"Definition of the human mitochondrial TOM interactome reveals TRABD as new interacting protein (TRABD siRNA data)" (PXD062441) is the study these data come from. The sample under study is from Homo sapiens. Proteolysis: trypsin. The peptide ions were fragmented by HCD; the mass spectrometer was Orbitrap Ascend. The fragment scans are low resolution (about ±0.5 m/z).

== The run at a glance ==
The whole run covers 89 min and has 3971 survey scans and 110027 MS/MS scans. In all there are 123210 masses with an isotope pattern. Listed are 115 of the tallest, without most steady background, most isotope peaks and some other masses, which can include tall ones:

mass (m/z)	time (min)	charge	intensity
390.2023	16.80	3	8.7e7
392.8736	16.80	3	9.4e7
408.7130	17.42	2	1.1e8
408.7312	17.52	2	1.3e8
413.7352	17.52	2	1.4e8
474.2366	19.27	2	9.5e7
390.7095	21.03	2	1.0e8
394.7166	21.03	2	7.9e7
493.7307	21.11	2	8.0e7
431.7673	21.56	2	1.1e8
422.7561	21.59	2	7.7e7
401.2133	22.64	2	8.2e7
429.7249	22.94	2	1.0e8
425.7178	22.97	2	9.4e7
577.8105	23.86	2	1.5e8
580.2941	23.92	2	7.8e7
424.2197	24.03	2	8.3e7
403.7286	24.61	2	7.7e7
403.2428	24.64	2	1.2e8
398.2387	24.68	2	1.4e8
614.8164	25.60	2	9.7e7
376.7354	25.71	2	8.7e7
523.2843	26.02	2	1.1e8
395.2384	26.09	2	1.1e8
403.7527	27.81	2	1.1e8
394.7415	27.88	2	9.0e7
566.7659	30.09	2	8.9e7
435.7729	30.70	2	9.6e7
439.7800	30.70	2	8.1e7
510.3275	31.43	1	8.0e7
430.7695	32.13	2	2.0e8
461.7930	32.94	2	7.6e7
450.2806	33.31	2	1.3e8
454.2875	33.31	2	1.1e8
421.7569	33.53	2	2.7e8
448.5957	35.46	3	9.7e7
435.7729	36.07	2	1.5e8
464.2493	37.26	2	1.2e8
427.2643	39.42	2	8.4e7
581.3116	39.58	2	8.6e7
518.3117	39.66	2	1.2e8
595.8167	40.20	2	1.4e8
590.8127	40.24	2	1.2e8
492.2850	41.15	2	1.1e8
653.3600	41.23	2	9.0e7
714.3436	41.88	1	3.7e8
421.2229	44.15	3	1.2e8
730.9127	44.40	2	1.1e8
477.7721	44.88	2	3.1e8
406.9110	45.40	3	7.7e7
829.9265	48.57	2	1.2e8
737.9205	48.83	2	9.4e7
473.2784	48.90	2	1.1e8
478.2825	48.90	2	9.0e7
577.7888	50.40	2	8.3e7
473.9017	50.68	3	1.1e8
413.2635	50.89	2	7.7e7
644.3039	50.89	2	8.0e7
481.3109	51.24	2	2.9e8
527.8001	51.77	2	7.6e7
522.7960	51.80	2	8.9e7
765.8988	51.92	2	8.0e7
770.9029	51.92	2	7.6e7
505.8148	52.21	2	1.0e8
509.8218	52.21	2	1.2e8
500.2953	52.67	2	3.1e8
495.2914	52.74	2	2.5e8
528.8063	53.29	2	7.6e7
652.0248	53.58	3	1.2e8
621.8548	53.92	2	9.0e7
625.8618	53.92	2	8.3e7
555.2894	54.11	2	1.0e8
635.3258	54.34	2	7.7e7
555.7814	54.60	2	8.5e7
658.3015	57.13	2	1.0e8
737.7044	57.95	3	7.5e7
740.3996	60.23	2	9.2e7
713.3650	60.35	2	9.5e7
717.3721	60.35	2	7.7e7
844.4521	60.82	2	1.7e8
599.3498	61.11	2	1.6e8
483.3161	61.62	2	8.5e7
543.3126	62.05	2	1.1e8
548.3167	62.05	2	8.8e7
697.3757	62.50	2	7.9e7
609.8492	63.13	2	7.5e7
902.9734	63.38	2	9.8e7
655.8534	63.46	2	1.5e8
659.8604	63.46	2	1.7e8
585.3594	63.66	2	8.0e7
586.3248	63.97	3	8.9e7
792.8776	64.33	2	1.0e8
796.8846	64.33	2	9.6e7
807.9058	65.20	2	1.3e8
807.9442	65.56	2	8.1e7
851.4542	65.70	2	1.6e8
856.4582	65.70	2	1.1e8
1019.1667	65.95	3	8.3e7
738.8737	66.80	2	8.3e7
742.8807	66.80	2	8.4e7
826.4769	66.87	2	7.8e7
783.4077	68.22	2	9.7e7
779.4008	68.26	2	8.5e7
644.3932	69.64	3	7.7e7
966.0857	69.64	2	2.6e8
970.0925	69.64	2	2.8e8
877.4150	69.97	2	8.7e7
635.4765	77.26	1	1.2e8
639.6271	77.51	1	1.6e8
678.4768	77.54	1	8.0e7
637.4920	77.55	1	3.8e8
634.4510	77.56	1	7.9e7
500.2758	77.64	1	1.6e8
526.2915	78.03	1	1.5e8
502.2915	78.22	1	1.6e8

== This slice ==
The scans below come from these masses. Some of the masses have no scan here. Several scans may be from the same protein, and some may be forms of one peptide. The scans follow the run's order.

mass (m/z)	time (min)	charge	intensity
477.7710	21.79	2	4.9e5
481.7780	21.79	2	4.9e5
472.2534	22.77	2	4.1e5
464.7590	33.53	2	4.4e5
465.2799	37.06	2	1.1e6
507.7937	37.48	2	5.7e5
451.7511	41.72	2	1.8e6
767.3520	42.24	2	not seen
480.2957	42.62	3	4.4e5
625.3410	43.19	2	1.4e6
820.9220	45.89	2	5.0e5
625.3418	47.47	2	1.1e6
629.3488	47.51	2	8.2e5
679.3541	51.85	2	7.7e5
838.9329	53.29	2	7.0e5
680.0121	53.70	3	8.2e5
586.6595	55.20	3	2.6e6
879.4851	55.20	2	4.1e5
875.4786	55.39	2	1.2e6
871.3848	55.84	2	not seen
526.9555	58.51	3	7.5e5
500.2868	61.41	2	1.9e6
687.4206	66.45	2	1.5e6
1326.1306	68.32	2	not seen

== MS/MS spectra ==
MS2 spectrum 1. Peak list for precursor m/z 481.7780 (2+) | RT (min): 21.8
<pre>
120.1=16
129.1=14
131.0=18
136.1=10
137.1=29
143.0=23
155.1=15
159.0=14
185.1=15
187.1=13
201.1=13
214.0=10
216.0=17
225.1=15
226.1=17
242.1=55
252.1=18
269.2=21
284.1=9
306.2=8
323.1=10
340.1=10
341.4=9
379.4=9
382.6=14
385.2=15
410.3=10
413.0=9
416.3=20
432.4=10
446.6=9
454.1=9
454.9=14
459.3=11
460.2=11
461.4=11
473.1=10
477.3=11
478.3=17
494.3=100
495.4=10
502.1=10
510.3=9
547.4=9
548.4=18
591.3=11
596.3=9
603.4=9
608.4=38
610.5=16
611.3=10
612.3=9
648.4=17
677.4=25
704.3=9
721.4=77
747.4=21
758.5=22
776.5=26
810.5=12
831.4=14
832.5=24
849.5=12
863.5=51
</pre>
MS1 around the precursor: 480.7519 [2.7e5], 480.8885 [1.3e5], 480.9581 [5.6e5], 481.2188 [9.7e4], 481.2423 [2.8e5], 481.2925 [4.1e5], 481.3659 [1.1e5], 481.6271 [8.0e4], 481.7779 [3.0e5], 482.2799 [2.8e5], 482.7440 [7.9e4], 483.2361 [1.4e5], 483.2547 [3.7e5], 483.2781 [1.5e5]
Putative peptide: IQINPQNK[+8.0142]
Probability correct: 0.99
From: Dolichyl-diphosphooligosaccharide--protein glycosyltransferase subunit DAD1 (DAD1, P61803)
Fragment annotation: y_1-H2O at 137.1, y_1 at 155.1, b_2-NH3 at 225.1, b_2 at 242.1, y_2 at 269.2, y_4-NH3 at 477.3, y_4 at 494.3, y_4 isotope at 495.4, y_5-NH3 at 591.3, y_5 at 608.4, b_6-NH3 at 677.4, y_6 at 721.4, y_7-NH3 at 832.5, y_7 at 849.5

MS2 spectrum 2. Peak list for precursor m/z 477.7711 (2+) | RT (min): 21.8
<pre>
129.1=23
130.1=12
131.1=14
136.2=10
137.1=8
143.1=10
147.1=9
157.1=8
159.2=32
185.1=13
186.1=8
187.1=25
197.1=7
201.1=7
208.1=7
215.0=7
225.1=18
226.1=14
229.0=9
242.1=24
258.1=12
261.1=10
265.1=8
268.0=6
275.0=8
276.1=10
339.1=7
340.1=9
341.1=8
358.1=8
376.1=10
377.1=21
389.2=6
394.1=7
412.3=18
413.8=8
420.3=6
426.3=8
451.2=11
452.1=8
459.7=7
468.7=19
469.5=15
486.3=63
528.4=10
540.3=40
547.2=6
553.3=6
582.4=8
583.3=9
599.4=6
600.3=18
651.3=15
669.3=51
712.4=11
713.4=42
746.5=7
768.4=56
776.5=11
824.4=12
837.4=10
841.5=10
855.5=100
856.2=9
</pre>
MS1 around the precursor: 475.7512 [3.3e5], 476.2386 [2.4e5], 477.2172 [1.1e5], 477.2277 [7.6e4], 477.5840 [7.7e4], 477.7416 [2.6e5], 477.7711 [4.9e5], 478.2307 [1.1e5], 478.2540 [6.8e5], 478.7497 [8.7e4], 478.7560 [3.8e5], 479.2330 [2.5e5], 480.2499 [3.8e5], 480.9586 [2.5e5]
Relative to scan 1, the neutral mass is about 8.01 Da lighter. Shared peaks include scan 1's b_2. Moved by the same mass: that scan's y_1 to 147.1, y_2 to 261.1, y_4 to 486.3, y_5 to 600.3, y_6 to 713.4.
Putative peptide: IQINPQNK
Probability correct: 0.99
From: Dolichyl-diphosphooligosaccharide--protein glycosyltransferase subunit DAD1 (DAD1, P61803)
Fragment annotation: y_1-H2O at 129.1, y_1 at 147.1, b_2-NH3 at 225.1, b_2 at 242.1, y_2 at 261.1, y_3 at 389.2, b_4-H2O at 451.2, p-H2O++ at 468.7, y_4 at 486.3, y_5-NH3 at 583.3, y_5 at 600.3, y_6 at 713.4, y_7-NH3 at 824.4, y_7 at 841.5

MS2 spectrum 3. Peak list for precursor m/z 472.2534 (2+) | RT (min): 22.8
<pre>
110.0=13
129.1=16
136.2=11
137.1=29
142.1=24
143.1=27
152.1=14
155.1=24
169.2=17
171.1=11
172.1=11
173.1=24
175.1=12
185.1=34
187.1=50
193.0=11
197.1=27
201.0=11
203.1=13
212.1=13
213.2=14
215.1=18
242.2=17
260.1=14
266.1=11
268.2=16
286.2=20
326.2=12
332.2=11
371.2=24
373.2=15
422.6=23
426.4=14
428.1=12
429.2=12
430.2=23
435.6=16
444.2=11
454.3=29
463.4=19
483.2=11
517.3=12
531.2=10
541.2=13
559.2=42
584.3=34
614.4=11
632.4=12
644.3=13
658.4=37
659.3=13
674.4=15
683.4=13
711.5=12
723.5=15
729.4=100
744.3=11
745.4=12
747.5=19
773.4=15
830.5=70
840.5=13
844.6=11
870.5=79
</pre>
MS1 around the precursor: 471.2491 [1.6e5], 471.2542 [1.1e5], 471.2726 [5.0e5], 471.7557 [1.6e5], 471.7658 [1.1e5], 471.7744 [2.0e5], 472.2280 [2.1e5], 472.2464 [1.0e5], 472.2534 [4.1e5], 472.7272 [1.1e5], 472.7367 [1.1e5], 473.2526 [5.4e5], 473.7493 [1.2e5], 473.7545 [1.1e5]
Putative peptide: LTAVEGSMK[+8.0142]
Probability correct: 0.99
From: Enhancer of mRNA-decapping protein 4 (EDC4, Q6P2E9)
Fragment annotation: y_1-H2O at 137.1, y_1 at 155.1, a_2 at 187.1, b_2-H2O at 197.1, b_2 at 215.1, b_3-H2O or y_2-H2O at 268.2, y_2 or b_3 at 286.2, y_3 at 373.2, y_4 at 430.2, p-H2O++ at 463.4, y_5 at 559.2, y_6 at 658.4, y_6 isotope at 659.3, y_7 at 729.4, y_8 at 830.5

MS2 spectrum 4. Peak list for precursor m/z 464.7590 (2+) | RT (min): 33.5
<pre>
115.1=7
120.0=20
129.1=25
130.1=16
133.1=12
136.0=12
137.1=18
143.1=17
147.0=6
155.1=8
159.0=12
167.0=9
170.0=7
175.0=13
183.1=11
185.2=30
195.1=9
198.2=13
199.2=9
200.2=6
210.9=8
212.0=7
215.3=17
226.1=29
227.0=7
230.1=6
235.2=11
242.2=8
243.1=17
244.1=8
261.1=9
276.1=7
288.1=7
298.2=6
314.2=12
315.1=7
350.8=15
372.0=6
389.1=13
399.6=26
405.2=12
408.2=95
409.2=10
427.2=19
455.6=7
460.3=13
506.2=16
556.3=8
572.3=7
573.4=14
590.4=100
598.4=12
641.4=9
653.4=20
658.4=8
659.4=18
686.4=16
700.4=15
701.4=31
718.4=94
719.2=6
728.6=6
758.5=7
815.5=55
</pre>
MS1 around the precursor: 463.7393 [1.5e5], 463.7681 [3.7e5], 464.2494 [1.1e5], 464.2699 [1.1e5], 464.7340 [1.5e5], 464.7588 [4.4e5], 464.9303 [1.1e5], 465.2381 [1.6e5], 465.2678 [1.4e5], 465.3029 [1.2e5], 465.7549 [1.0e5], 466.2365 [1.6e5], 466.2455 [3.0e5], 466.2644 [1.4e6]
Putative peptide: LPQYLER[+10.0083]
Probability correct: 0.99
From: Small ribosomal subunit protein mS27 (MRPS27, Q92552) (or a close relative)
Fragment annotation: imm. Y at 136.0, a_2 at 183.1, y_1 at 185.2, y_2 at 314.2, y_6++ at 408.2, y_3 at 427.2, y_4-H2O at 572.3, y_4 at 590.4, b_5-NH3 at 598.4, y_5-H2O at 700.4, y_5 at 718.4, y_6 at 815.5

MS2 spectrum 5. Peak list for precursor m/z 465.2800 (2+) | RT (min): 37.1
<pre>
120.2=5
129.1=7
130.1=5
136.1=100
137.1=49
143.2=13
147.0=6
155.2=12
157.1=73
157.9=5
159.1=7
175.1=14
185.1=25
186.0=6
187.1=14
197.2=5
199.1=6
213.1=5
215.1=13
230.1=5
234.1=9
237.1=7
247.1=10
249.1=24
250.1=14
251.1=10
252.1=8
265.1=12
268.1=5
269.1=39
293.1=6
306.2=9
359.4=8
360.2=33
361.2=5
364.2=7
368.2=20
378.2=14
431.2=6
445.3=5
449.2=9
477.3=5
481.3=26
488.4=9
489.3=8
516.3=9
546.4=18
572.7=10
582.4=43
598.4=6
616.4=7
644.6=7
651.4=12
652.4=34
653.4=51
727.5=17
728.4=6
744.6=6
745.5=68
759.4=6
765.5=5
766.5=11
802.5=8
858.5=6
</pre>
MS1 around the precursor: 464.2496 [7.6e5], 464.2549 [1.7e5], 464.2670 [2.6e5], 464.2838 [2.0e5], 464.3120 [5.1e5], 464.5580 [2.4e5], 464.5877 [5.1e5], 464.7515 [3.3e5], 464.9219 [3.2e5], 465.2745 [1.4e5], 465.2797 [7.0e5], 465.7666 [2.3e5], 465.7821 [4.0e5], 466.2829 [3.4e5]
Putative peptide: ALYTLVNK[+8.0142]
Probability correct: 0.99
From: Small ribosomal subunit protein mS27 (MRPS27, Q92552)
Fragment annotation: imm. Y at 136.1, y_1 at 155.2, a_2 at 157.1, b_2 at 185.1, y_2 at 269.1, y_3 at 368.2, b_4-H2O at 431.2, b_4 at 449.2, y_4 at 481.3, y_5 at 582.4, y_6-H2O at 727.5, y_6 at 745.5, y_7 at 858.5

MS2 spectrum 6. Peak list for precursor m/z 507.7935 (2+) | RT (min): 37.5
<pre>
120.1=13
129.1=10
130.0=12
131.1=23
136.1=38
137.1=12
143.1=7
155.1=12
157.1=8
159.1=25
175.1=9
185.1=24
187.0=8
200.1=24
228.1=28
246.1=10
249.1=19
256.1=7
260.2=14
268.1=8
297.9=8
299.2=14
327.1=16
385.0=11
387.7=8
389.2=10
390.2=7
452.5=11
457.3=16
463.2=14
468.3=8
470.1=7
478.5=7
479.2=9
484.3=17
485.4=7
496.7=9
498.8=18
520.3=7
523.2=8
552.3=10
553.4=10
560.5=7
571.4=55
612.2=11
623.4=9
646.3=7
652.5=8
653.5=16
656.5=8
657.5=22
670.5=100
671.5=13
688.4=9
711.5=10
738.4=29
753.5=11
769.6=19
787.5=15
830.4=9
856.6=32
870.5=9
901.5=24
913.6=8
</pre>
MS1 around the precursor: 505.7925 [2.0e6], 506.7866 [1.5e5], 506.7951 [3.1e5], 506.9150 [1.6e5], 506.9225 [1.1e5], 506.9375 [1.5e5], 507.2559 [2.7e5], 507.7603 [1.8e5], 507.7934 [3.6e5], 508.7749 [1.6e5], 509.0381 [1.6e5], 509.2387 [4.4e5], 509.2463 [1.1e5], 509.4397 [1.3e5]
Putative peptide: SASVVSVISR[+10.0083]
Probability correct: 0.99
From: Dolichyl-diphosphooligosaccharide--protein glycosyltransferase subunit DAD1 (DAD1, P61803)
Fragment annotation: a_2 at 131.1, b_2 at 159.1, y_1 at 185.1, b_3-H2O at 228.1, b_3 at 246.1, y_4 at 484.3, y_4 isotope at 485.4, p-H2O++ at 498.8, y_5-H2O at 553.4, y_5 at 571.4, y_6-H2O at 652.5, y_6 at 670.5, y_6 isotope at 671.5, y_7 at 769.6, b_9 at 830.4, y_8 at 856.6

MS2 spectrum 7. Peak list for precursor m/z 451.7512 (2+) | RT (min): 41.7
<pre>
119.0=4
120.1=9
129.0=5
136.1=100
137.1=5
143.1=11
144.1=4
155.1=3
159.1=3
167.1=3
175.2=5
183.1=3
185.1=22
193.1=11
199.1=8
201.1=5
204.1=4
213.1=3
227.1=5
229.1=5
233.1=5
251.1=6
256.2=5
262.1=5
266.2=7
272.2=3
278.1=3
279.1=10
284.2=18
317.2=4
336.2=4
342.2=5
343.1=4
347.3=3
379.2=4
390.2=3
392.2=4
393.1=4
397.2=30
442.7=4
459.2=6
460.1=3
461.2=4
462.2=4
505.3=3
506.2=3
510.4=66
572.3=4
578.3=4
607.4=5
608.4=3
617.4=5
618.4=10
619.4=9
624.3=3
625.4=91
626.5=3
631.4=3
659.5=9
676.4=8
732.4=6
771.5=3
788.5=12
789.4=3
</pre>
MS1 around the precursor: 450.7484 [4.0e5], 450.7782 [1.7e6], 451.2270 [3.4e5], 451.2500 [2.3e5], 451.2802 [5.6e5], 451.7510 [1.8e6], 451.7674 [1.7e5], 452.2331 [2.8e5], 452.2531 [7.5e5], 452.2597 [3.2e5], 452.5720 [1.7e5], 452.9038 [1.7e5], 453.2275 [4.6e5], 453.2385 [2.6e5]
Putative peptide: GGYDLLVR[+10.0083]
Probability correct: 0.99
From: Coatomer subunit gamma-2 (COPG2, Q9UBF2)
Fragment annotation: imm. Y at 136.1, y_1-H2O at 167.1, y_1 at 185.1, b_3 at 278.1, y_2 at 284.2, b_4 at 393.1, y_3 at 397.2, y_4 at 510.4, y_5-H2O at 607.4, y_5 at 625.4, y_5 isotope at 626.5, y_6-NH3 at 771.5, y_6 at 788.5, y_6 isotope at 789.4

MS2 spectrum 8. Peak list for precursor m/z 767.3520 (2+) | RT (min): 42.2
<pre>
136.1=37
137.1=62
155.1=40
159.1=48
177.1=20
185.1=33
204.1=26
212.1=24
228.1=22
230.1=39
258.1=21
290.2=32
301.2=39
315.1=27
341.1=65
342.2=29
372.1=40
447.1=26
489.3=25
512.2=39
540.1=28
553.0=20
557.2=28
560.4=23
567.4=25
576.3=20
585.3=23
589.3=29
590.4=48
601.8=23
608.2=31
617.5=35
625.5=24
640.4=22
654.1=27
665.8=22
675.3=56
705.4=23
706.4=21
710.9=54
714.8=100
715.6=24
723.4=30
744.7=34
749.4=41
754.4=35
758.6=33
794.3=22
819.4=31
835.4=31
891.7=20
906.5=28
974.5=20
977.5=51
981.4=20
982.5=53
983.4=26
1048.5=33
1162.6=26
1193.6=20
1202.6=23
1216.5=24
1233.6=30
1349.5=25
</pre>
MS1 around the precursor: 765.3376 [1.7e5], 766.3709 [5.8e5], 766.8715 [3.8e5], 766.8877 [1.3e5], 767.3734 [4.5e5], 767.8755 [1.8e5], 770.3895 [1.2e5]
Putative peptide: DGQAM[+57.0215]LWDLNEGK
Probability correct: 0.75
Runners-up: something else (0.25)
From: Small ribosomal subunit protein RACK1 (RACK1, P63244), if the peptide is right
Fragment annotation: b_2-H2O at 155.1, imm. W at 159.1, y_2 at 204.1, b_3 at 301.2, y_3-H2O at 315.1, b_4 at 372.1, y_4 at 447.1, y_5 at 560.4, y_10++ at 617.5, y_6 at 675.3, p-H2O++ at 758.6, y_8 or b_8 at 974.5, y_9 at 1162.6, y_10-NH3 at 1216.5, y_10 at 1233.6

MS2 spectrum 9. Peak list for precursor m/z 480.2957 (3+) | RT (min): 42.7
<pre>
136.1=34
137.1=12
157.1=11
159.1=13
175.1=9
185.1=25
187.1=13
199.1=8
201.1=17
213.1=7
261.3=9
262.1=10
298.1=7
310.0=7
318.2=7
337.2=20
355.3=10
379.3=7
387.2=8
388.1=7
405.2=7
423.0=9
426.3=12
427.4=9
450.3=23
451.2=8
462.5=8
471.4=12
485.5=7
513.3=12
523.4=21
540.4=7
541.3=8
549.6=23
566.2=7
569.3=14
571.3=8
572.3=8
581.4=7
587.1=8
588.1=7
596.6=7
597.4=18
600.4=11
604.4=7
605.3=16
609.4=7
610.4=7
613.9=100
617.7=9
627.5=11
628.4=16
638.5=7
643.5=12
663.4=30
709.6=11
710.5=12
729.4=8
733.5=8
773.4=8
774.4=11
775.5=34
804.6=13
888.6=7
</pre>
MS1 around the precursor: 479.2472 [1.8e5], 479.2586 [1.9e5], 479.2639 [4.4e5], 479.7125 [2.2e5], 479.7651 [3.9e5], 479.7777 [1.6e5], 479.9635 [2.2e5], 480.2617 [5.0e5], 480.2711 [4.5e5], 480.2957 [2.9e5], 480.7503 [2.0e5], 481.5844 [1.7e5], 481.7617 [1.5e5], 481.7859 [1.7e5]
Putative peptide: LVQQR[+10.0083]PALPGLAR[+10.0083]
Probability correct: 0.99
From: HEAT repeat-containing protein 3 (HEATR3, Q7Z4Q2)
Fragment annotation: b_2 at 213.1, y_5++ at 262.1, b_5++ at 318.2, y_4 at 426.3, y_5 at 523.4, y_11++ at 613.9, b_12++ at 628.4, y_12++ at 663.4, y_8 at 804.6

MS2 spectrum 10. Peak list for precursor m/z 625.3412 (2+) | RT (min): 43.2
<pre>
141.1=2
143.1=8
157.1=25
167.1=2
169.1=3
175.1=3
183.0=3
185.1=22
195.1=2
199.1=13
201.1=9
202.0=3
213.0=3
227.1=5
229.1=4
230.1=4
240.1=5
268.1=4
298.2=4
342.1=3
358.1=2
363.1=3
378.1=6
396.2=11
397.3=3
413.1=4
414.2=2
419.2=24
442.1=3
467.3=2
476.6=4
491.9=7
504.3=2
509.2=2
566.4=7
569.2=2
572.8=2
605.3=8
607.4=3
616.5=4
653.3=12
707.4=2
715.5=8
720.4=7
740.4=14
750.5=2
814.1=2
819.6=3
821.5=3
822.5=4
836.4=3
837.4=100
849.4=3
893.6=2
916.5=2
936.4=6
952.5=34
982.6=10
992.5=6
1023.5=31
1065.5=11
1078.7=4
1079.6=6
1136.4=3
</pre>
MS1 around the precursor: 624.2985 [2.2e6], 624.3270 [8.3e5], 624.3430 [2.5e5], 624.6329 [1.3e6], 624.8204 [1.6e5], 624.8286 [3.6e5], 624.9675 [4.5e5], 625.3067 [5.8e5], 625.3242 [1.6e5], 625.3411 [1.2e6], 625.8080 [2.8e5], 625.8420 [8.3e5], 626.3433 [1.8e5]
Putative peptide: ALIDPSSGLPNR[+10.0083]
Probability correct: 0.99
From: Proteasome inhibitor PI31 subunit (PSMF1, Q92530)
Fragment annotation: a_2 at 157.1, y_1 or b_2 at 185.1, b_3 at 298.2, y_3-H2O at 378.1, y_3 at 396.2, y_3 isotope at 397.3, b_4 at 413.1, y_8++ at 419.2, y_4 at 509.2, y_5 at 566.4, y_6 at 653.3, y_7 at 740.4, b_9-H2O at 836.4, y_8 at 837.4, y_9 at 952.5, y_10 or b_11 at 1065.5

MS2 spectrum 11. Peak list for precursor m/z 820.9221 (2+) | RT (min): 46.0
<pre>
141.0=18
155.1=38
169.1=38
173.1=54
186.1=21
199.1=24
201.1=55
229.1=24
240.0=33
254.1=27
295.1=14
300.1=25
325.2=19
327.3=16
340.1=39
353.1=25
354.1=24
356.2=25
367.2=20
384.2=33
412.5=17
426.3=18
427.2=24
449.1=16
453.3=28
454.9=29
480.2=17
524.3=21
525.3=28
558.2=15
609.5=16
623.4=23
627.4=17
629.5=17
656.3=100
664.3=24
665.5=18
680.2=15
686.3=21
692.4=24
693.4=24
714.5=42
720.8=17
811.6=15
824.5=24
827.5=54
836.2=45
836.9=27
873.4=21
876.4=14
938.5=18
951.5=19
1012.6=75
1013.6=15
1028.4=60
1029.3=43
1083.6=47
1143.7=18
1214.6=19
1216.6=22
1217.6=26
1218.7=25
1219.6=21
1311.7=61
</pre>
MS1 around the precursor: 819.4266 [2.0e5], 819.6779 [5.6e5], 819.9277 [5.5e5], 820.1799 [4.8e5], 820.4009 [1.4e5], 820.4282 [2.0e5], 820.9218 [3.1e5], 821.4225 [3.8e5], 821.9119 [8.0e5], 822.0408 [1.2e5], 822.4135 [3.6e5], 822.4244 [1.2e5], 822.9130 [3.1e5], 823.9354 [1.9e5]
Putative peptide: SLEPMAGQLSNSVATK[+8.0142]
Probability correct: 0.99
From: Enhancer of mRNA-decapping protein 4 (EDC4, Q6P2E9)
Fragment annotation: y_1 at 155.1, a_2 at 173.1, b_2 at 201.1, y_3 at 327.3, y_4 at 426.3, b_4 at 427.2, b_5 at 558.2, y_6-H2O at 609.5, y_6 at 627.4, y_13++ at 656.3, b_7 at 686.3, y_7 at 714.5, y_14++ at 720.8, y_8 at 827.5, y_9-NH3 at 938.5, y_10 at 1012.6, y_10 isotope at 1013.6, y_11 at 1083.6, y_12 at 1214.6, y_13 at 1311.7

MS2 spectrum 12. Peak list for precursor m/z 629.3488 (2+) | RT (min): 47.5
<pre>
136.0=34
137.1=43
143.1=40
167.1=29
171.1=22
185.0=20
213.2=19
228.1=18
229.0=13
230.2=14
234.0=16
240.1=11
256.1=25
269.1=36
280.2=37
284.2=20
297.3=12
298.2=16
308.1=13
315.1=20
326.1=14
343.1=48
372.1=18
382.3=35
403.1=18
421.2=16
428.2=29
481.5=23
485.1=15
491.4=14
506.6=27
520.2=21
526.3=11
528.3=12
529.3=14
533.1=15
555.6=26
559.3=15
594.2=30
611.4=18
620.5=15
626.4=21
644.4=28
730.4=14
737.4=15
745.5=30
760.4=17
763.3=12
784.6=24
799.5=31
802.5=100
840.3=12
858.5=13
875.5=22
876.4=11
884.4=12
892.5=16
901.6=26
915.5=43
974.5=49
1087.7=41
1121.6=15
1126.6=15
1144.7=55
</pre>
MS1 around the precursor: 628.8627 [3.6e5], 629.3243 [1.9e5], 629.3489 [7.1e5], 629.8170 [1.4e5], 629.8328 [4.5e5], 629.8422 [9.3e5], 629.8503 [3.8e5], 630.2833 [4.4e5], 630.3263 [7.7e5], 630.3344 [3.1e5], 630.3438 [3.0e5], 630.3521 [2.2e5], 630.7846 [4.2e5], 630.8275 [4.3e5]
Putative peptide: LGGDLGTYVINK[+8.0142]
Probability correct: 0.99
From: Frataxin, mitochondrial (FXN, Q16595)
Fragment annotation: imm. Y at 136.0, y_1-H2O at 137.1, a_2 at 143.1, b_2 at 171.1, b_3 at 228.1, y_2 at 269.1, a_4 at 315.1, b_4 at 343.1, y_3 at 382.3, a_5 at 428.2, y_4 at 481.5, p-H2O++ at 620.5, y_5-H2O at 626.4, y_5 at 644.4, y_6 at 745.5, y_7 at 802.5, b_9-H2O at 858.5, y_8 at 915.5, y_10 at 1087.7, y_11-H2O at 1126.6, y_11 at 1144.7

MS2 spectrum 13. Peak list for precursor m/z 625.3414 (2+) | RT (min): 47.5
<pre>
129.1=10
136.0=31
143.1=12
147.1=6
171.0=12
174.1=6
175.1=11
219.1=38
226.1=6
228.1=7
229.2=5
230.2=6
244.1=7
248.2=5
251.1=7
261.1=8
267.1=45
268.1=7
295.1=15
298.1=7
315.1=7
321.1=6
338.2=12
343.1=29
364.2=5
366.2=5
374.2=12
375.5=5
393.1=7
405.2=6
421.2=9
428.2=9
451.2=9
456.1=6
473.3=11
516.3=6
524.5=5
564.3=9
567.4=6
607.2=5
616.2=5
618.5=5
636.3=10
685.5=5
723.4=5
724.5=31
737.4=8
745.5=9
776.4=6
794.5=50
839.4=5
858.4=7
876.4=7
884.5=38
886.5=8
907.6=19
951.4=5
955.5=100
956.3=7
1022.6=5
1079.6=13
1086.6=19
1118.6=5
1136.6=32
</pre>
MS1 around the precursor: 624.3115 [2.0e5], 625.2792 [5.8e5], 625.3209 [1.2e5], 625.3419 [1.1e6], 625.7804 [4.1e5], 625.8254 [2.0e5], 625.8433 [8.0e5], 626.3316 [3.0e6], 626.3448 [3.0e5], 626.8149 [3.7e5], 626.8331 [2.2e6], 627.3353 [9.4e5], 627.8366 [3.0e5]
Relative to scan 12, the neutral mass is about 8.01 Da lighter. Recurring here: scan 12's b_2, b_3 and b_4. Shifted by that mass: that scan's y_2 to 261.1, y_3 to 374.2, y_4 to 473.3, y_5 to 636.3, y_6 to 737.4.
Putative peptide: LGGDLGTYVINK
Probability correct: 0.99
From: Frataxin, mitochondrial (FXN, Q16595)
Fragment annotation: y_1-H2O at 129.1, imm. Y at 136.0, a_2 at 143.1, y_1 at 147.1, b_2 at 171.0, b_3 at 228.1, y_2-NH3 at 244.1, y_2 at 261.1, a_4 at 315.1, b_4 at 343.1, y_3 at 374.2, a_5 at 428.2, y_4 at 473.3, y_5 at 636.3, y_6 at 737.4, y_7-H2O at 776.4, y_7 at 794.5, b_9-H2O at 858.4, b_9 at 876.4, y_8 at 907.6, y_9 at 1022.6, y_10 at 1079.6, b_11-NH3 at 1086.6, y_11-H2O at 1118.6, y_11 at 1136.6

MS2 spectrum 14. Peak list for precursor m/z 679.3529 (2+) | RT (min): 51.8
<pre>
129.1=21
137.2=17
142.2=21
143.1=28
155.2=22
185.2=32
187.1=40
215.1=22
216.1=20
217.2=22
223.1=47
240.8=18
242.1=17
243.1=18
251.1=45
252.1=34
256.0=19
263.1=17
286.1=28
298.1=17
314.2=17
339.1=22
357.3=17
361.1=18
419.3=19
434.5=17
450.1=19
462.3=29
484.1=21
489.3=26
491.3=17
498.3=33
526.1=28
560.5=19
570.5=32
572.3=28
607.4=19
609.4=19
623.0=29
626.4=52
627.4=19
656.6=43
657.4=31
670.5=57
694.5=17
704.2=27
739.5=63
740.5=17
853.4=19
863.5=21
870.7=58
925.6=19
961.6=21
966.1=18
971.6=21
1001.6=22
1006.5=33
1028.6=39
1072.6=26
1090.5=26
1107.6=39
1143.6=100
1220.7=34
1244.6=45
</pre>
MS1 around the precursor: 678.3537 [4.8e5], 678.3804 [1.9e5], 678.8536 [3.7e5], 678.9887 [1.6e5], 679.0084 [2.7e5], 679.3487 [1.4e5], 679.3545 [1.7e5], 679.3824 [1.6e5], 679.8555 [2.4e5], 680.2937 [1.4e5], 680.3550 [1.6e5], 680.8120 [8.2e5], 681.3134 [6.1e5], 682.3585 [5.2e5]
Putative peptide: ITDGTMLQAIER[+10.0083]
Probability correct: 0.99
From: Coatomer subunit gamma-2 (COPG2, Q9UBF2)
Fragment annotation: y_1 at 185.2, a_2 at 187.1, b_2 at 215.1, y_2 at 314.2, y_4 at 498.3, y_10++ at 572.3, y_5-NH3 at 609.4, y_11++ at 623.0, y_5 at 626.4, y_5 isotope at 627.4, p-H2O++ at 670.5, y_6 at 739.5, y_6 isotope at 740.5, y_7-NH3 at 853.4, y_7 at 870.7, y_8 at 971.6, y_9 at 1028.6, y_10 at 1143.6, y_11 at 1244.6

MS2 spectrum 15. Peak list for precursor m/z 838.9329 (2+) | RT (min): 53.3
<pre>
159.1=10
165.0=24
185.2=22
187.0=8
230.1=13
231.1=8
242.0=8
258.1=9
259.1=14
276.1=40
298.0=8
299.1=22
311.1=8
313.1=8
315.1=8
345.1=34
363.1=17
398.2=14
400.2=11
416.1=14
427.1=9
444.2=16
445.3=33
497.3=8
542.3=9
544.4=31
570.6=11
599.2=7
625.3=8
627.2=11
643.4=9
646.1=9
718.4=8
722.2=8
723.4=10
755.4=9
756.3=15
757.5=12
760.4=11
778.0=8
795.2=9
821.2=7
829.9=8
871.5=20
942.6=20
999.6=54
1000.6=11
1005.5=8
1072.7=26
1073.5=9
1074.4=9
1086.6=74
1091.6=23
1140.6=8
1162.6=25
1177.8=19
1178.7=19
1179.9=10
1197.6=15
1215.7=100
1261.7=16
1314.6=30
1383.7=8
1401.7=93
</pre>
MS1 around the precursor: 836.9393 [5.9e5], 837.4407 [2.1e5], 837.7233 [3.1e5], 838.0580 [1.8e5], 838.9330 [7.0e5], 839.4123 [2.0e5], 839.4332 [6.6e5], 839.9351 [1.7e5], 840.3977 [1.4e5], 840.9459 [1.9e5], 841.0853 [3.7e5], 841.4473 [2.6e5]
Putative peptide: FQSVESGANNVVFIR[+10.0083]
Probability correct: 0.99
From: THUMP domain-containing protein 1 (THUMPD1, Q9NXG2)
Fragment annotation: y_1 at 185.2, b_2-H2O at 258.1, b_2-NH3 at 259.1, b_2 at 276.1, b_3-H2O at 345.1, b_3 at 363.1, b_4-H2O at 444.2, y_3 at 445.3, y_4 at 544.4, y_11-H2O++ at 599.2, y_5 at 643.4, b_7-NH3 at 718.4, p-H2O++ at 829.9, y_7 at 871.5, y_8 at 942.6, y_9 at 999.6, y_9 isotope at 1000.6, y_10 at 1086.6, y_11-H2O at 1197.6, y_11 at 1215.7, y_12 at 1314.6, y_13-H2O at 1383.7, y_13 at 1401.7

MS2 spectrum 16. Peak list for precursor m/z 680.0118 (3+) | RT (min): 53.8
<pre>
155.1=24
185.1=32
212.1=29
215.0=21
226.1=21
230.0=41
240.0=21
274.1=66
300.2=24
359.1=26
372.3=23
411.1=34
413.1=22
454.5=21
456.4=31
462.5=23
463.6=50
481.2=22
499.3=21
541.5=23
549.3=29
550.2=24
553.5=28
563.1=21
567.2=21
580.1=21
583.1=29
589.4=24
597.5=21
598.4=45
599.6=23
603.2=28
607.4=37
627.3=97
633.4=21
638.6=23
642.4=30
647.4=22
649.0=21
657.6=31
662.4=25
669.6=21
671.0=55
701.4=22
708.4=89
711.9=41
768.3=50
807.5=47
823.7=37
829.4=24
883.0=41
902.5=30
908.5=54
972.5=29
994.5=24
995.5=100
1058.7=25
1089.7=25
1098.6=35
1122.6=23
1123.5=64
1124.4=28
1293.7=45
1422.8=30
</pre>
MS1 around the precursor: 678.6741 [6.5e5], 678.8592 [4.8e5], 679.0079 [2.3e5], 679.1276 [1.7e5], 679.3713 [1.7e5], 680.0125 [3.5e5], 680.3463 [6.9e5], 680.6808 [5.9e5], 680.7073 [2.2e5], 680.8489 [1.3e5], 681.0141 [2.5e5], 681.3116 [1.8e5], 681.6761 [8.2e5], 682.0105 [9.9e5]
Putative peptide: LC[+57.0215]TQLEGLQSTVTGHVER[+10.0083]
Probability correct: 0.99
From: Enhancer of mRNA-decapping protein 4 (EDC4, Q6P2E9)
Fragment annotation: y_1 at 185.1, b_2 at 274.1, y_3 or y_11+++ at 413.1, y_10-H2O++ at 553.5, y_5-H2O or y_16+++ at 589.4, y_5 at 607.4, y_12-H2O++ at 638.6, y_17+++ at 642.4, y_12++ at 647.4, y_6 at 708.4, y_13++ at 711.9, y_14++ at 768.3, y_7 at 807.5, y_16++ at 883.0, y_8 at 908.5, y_9 at 995.5, y_10 at 1123.5, y_10 isotope at 1124.4, y_12 at 1293.7, y_13 at 1422.8

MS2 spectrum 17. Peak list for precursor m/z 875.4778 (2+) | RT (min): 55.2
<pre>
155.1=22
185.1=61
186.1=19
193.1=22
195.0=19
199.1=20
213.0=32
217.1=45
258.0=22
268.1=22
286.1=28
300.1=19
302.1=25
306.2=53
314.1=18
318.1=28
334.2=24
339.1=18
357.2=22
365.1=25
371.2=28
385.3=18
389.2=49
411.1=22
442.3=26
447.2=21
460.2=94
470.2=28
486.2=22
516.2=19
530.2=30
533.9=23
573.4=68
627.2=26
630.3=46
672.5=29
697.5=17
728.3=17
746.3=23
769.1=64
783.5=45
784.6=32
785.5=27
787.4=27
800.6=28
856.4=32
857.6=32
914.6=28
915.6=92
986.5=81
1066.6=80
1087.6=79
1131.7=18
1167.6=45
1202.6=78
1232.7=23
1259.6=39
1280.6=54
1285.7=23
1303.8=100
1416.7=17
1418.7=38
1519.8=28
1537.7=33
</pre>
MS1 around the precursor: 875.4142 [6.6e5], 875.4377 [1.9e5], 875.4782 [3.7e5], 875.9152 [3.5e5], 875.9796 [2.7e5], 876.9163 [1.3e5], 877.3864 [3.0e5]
Putative peptide: IVSGIITPIHEQWEK
Probability correct: 0.99
From: Proteasome inhibitor PI31 subunit (PSMF1, Q92530)
Fragment annotation: a_2 at 185.1, b_2-H2O at 195.0, b_2 at 213.0, b_3 at 300.1, b_4-H2O at 339.1, b_4 at 357.2, a_5 at 442.3, b_5 at 470.2, y_8++ at 533.9, y_11++ at 697.5, y_6 at 856.4, y_8 at 1066.6, y_9 at 1167.6, y_10 at 1280.6, y_13-H2O at 1519.8, y_13 at 1537.7

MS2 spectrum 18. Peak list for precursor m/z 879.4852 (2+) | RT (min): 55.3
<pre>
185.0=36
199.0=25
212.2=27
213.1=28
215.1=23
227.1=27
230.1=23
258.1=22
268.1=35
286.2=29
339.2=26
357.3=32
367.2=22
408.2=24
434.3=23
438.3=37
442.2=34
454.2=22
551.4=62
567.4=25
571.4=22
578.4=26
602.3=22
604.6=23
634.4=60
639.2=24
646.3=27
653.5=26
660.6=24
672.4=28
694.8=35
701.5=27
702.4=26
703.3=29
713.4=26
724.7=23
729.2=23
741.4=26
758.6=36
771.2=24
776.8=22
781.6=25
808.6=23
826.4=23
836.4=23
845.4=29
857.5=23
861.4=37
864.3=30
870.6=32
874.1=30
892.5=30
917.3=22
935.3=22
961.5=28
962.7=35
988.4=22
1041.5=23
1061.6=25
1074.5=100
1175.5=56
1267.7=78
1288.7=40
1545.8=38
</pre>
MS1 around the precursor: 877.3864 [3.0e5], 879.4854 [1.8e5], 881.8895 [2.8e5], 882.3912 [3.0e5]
Relative to scan 17, the neutral mass is about 8.01 Da heavier. Shared peaks include that scan's b_2 and b_4. Shifted by that mass, divided by the ion's charge: that scan's y_6 to 864.3, y_8 to 1074.5, y_9 to 1175.5, y_10 to 1288.7, y_11++ to 701.5.
Putative peptide: IVSGIITPIHEQWEK[+8.0142]
Probability correct: 0.99
From: Proteasome inhibitor PI31 subunit (PSMF1, Q92530)
Fragment annotation: a_2 at 185.0, b_2 at 213.1, b_4-H2O at 339.2, b_4 at 357.3, y_11++ at 701.5, b_8 at 781.6, y_6 at 864.3, p-H2O++ at 870.6, y_8 at 1074.5, y_9 at 1175.5, y_10 at 1288.7, y_13 at 1545.8

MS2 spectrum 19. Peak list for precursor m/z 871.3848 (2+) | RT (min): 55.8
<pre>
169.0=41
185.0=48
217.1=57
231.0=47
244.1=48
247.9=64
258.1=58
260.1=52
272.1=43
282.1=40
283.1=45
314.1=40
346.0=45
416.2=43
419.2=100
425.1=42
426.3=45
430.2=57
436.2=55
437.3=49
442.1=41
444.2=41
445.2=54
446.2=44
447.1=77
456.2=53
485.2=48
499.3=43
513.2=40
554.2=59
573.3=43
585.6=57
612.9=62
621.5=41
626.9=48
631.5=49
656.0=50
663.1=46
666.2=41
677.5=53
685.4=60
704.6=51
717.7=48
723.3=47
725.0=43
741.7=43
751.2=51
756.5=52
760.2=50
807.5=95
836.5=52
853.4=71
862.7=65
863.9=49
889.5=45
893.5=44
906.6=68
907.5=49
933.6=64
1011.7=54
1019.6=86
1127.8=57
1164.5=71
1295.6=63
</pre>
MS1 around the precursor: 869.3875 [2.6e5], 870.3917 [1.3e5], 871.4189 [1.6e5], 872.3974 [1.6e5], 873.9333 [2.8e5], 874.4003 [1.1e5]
Putative peptide: SC[+57.0215]QAMFQQINDSFR[+10.0083]
Probability correct: 0.99
From: Enhancer of mRNA-decapping protein 4 (EDC4, Q6P2E9)
Fragment annotation: y_1 at 185.0, b_2 at 247.9, y_3 at 419.2, y_7++ at 445.2, b_4 at 447.1, p-H2O++ at 862.7, y_7 at 889.5, y_9 at 1164.5, y_10 at 1295.6

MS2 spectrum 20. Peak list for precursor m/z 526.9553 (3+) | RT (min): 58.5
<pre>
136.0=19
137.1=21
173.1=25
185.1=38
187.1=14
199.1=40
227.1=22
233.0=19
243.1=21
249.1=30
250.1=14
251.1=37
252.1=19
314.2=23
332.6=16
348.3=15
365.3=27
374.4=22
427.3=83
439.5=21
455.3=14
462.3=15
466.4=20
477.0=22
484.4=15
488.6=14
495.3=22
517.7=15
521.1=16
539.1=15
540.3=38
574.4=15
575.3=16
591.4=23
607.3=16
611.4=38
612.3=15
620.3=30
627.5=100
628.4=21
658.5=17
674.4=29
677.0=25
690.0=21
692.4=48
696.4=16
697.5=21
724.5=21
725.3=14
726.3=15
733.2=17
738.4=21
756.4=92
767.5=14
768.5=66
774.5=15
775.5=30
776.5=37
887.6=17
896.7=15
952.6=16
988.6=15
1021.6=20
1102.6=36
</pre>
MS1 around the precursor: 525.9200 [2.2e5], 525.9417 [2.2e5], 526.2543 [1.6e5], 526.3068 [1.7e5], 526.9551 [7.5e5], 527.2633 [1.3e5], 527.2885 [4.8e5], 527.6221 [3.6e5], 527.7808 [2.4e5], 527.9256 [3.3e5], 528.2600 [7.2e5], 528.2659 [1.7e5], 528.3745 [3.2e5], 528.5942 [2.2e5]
Putative peptide: IILHNTMESLLER[+10.0083]
Probability correct: 0.99
From: Synaptobrevin homolog YKT6 (YKT6, O15498)
Fragment annotation: y_1 at 185.1, a_2 at 199.1, b_2 at 227.1, y_2 at 314.2, y_3 at 427.3, b_8++ at 477.0, p-H2O+++ at 521.1, y_4 at 540.3, b_5-NH3 at 574.4, b_5 at 591.4, y_10-H2O++ at 611.4, y_10++ at 620.3, y_5 at 627.5, y_5 isotope at 628.4, b_6-H2O at 674.4, y_11++ at 677.0, b_6 at 692.4, y_6-H2O at 738.4, y_6 at 756.4, y_7 at 887.6, b_8 at 952.6, y_8 at 988.6, b_9-H2O at 1021.6, y_9 at 1102.6

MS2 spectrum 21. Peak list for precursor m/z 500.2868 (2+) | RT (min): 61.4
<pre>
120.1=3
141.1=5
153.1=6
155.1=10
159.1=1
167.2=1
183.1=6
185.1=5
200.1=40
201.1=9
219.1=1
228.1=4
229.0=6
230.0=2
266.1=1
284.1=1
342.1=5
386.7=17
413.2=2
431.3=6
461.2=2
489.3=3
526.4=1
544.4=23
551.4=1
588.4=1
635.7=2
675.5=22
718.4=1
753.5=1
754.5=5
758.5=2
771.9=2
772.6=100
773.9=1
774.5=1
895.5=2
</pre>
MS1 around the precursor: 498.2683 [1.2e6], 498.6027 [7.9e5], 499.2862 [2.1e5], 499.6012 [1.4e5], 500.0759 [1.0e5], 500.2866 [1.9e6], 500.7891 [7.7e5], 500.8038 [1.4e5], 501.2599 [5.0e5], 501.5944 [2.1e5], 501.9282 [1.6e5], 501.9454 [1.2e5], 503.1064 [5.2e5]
Putative peptide: NIPMLFVR[+10.0083]
Probability correct: 0.99
From: U6 snRNA-associated Sm-like protein LSm3 (LSM3, P62310)
Fragment annotation: imm. F at 120.1, y_1 at 185.1, a_2 at 200.1, b_2 at 228.1, y_6++ at 386.7, y_3-H2O at 413.2, y_3 at 431.3, y_4 at 544.4, y_5 at 675.5, y_6-H2O at 754.5, y_6 at 772.6

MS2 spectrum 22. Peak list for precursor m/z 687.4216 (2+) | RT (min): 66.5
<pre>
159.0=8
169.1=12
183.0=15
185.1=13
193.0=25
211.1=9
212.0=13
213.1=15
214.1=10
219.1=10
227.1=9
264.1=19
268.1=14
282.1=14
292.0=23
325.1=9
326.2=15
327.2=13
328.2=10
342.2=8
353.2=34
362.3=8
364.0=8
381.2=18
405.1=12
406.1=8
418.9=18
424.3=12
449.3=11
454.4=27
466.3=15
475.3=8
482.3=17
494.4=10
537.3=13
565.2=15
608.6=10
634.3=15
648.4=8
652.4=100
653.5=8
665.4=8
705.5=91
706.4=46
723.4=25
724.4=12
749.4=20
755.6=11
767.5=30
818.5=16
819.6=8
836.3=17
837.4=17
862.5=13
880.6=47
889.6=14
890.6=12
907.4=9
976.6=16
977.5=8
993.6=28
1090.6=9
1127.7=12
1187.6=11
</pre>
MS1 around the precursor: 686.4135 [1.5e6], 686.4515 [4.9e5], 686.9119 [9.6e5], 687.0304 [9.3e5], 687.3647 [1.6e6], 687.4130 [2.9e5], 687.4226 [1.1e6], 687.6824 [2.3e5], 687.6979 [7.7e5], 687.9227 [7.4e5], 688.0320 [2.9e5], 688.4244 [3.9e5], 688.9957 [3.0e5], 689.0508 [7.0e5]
Putative peptide: LGPLLLDPSLAVR[+10.0083]
Probability correct: 0.99
From: HEAT repeat-containing protein 3 (HEATR3, Q7Z4Q2)
Fragment annotation: y_1 at 185.1, b_3 at 268.1, a_4 at 353.2, b_4 at 381.2, a_5 at 466.3, b_5 at 494.4, y_5-H2O at 537.3, y_6 at 652.4, y_6 isotope at 653.5, y_7-H2O at 749.4, y_7 at 767.5, y_8-H2O at 862.5, y_8 at 880.6, y_9-NH3 at 976.6, y_9-NH3 isotope at 977.5, y_9 at 993.6, b_11 at 1090.6

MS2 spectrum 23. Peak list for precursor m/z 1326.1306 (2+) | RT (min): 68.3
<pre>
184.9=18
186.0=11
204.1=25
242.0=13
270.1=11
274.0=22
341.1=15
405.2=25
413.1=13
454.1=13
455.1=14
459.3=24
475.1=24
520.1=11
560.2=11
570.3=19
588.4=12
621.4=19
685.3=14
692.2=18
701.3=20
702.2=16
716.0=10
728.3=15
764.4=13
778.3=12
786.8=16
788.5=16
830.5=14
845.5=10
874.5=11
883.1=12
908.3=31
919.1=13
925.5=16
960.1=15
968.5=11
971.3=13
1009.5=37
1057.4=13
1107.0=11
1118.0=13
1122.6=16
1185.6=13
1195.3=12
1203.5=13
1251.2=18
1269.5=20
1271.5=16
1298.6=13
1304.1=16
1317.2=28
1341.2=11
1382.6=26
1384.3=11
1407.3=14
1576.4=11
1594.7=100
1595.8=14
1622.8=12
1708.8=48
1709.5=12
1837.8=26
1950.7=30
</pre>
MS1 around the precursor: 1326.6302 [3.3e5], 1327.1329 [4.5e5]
Putative peptide: LSEEEILENPDLFLTSEATDYGR[+10.0083]
Probability correct: 0.99
From: Reticulocalbin-2 (RCN2, Q14257)
Fragment annotation: y_2 at 242.0, y_3 at 405.2, b_4 at 459.3, y_4 at 520.1, a_5 at 560.2, b_5-H2O at 570.3, y_6 at 692.2, b_6 at 701.3, y_8 at 908.3, b_8-H2O at 925.5, y_9 at 1009.5, b_9 at 1057.4, y_11 or b_11 at 1269.5, p-H2O++ at 1317.2, y_12 or b_12 at 1382.6, y_14 at 1594.7, y_14 isotope at 1595.8, y_15 at 1708.8, y_16 at 1837.8, y_17 at 1950.7

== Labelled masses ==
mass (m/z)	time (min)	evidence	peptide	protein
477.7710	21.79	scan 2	IQINPQNK	DAD1
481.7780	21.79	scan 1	IQINPQNK[+8.0142]	DAD1
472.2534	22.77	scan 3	LTAVEGSMK[+8.0142]	EDC4
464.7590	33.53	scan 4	LPQYLER[+10.0083]	MRPS27 (or a close relative)
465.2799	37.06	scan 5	ALYTLVNK[+8.0142]	MRPS27
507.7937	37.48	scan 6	SASVVSVISR[+10.0083]	DAD1
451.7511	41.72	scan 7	GGYDLLVR[+10.0083]	COPG2
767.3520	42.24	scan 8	DGQAM[+57.0215]LWDLNEGK (uncertain)	RACK1, if the peptide is right
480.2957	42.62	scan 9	LVQQR[+10.0083]PALPGLAR[+10.0083]	HEATR3
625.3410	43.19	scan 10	ALIDPSSGLPNR[+10.0083]	PSMF1
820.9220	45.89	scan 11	SLEPMAGQLSNSVATK[+8.0142]	EDC4
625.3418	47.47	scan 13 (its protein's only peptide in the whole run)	LGGDLGTYVINK	FXN (rests on one peptide)
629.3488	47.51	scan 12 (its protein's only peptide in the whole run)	LGGDLGTYVINK[+8.0142]	FXN (rests on one peptide)
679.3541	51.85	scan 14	ITDGTMLQAIER[+10.0083]	COPG2
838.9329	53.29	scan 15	FQSVESGANNVVFIR[+10.0083]	THUMPD1
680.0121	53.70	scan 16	LC[+57.0215]TQLEGLQSTVTGHVER[+10.0083]	EDC4
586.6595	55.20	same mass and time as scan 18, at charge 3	IVSGIITPIHEQWEK[+8.0142]	PSMF1
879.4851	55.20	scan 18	IVSGIITPIHEQWEK[+8.0142]	PSMF1
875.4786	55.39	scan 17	IVSGIITPIHEQWEK	PSMF1
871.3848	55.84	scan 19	SC[+57.0215]QAMFQQINDSFR[+10.0083]	EDC4
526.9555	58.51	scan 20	IILHNTMESLLER[+10.0083]	YKT6
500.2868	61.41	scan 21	NIPMLFVR[+10.0083]	LSM3
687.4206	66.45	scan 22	LGPLLLDPSLAVR[+10.0083]	HEATR3
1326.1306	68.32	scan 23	LSEEEILENPDLFLTSEATDYGR[+10.0083]	RCN2

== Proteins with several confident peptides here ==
- Scans 1, 2 and 6: 2 peptides of Dolichyl-diphosphooligosaccharide--protein glycosyltransferase subunit DAD1 (DAD1, P61803). These scans cover residues 2-11 and 75-82 of its 113 residues.
- Scans 3, 11, 16 and 19: 4 peptides of Enhancer of mRNA-decapping protein 4 (EDC4, Q6P2E9). These scans cover residues 975-992, 1058-1082 and 1129-1142 of its 1401 residues.
- Scans 4 and 5: 2 peptides of Small ribosomal subunit protein mS27 (MRPS27, Q92552). These scans cover residues 125-132 and 327-333 of its 414 residues. 1 of the peptides could also come from a close relative.
- Scans 7 and 14: 2 peptides of Coatomer subunit gamma-2 (COPG2, Q9UBF2). These scans cover residues 131-142 and 833-840 of its 871 residues.
- Scans 9 and 22: 2 peptides of HEAT repeat-containing protein 3 (HEATR3, Q7Z4Q2). These scans cover residues 65-77 and 84-96 of its 680 residues.
- Scans 10, 17 and 18: 2 peptides of Proteasome inhibitor PI31 subunit (PSMF1, Q92530). These scans cover residues 134-148 and 220-231 of its 271 residues.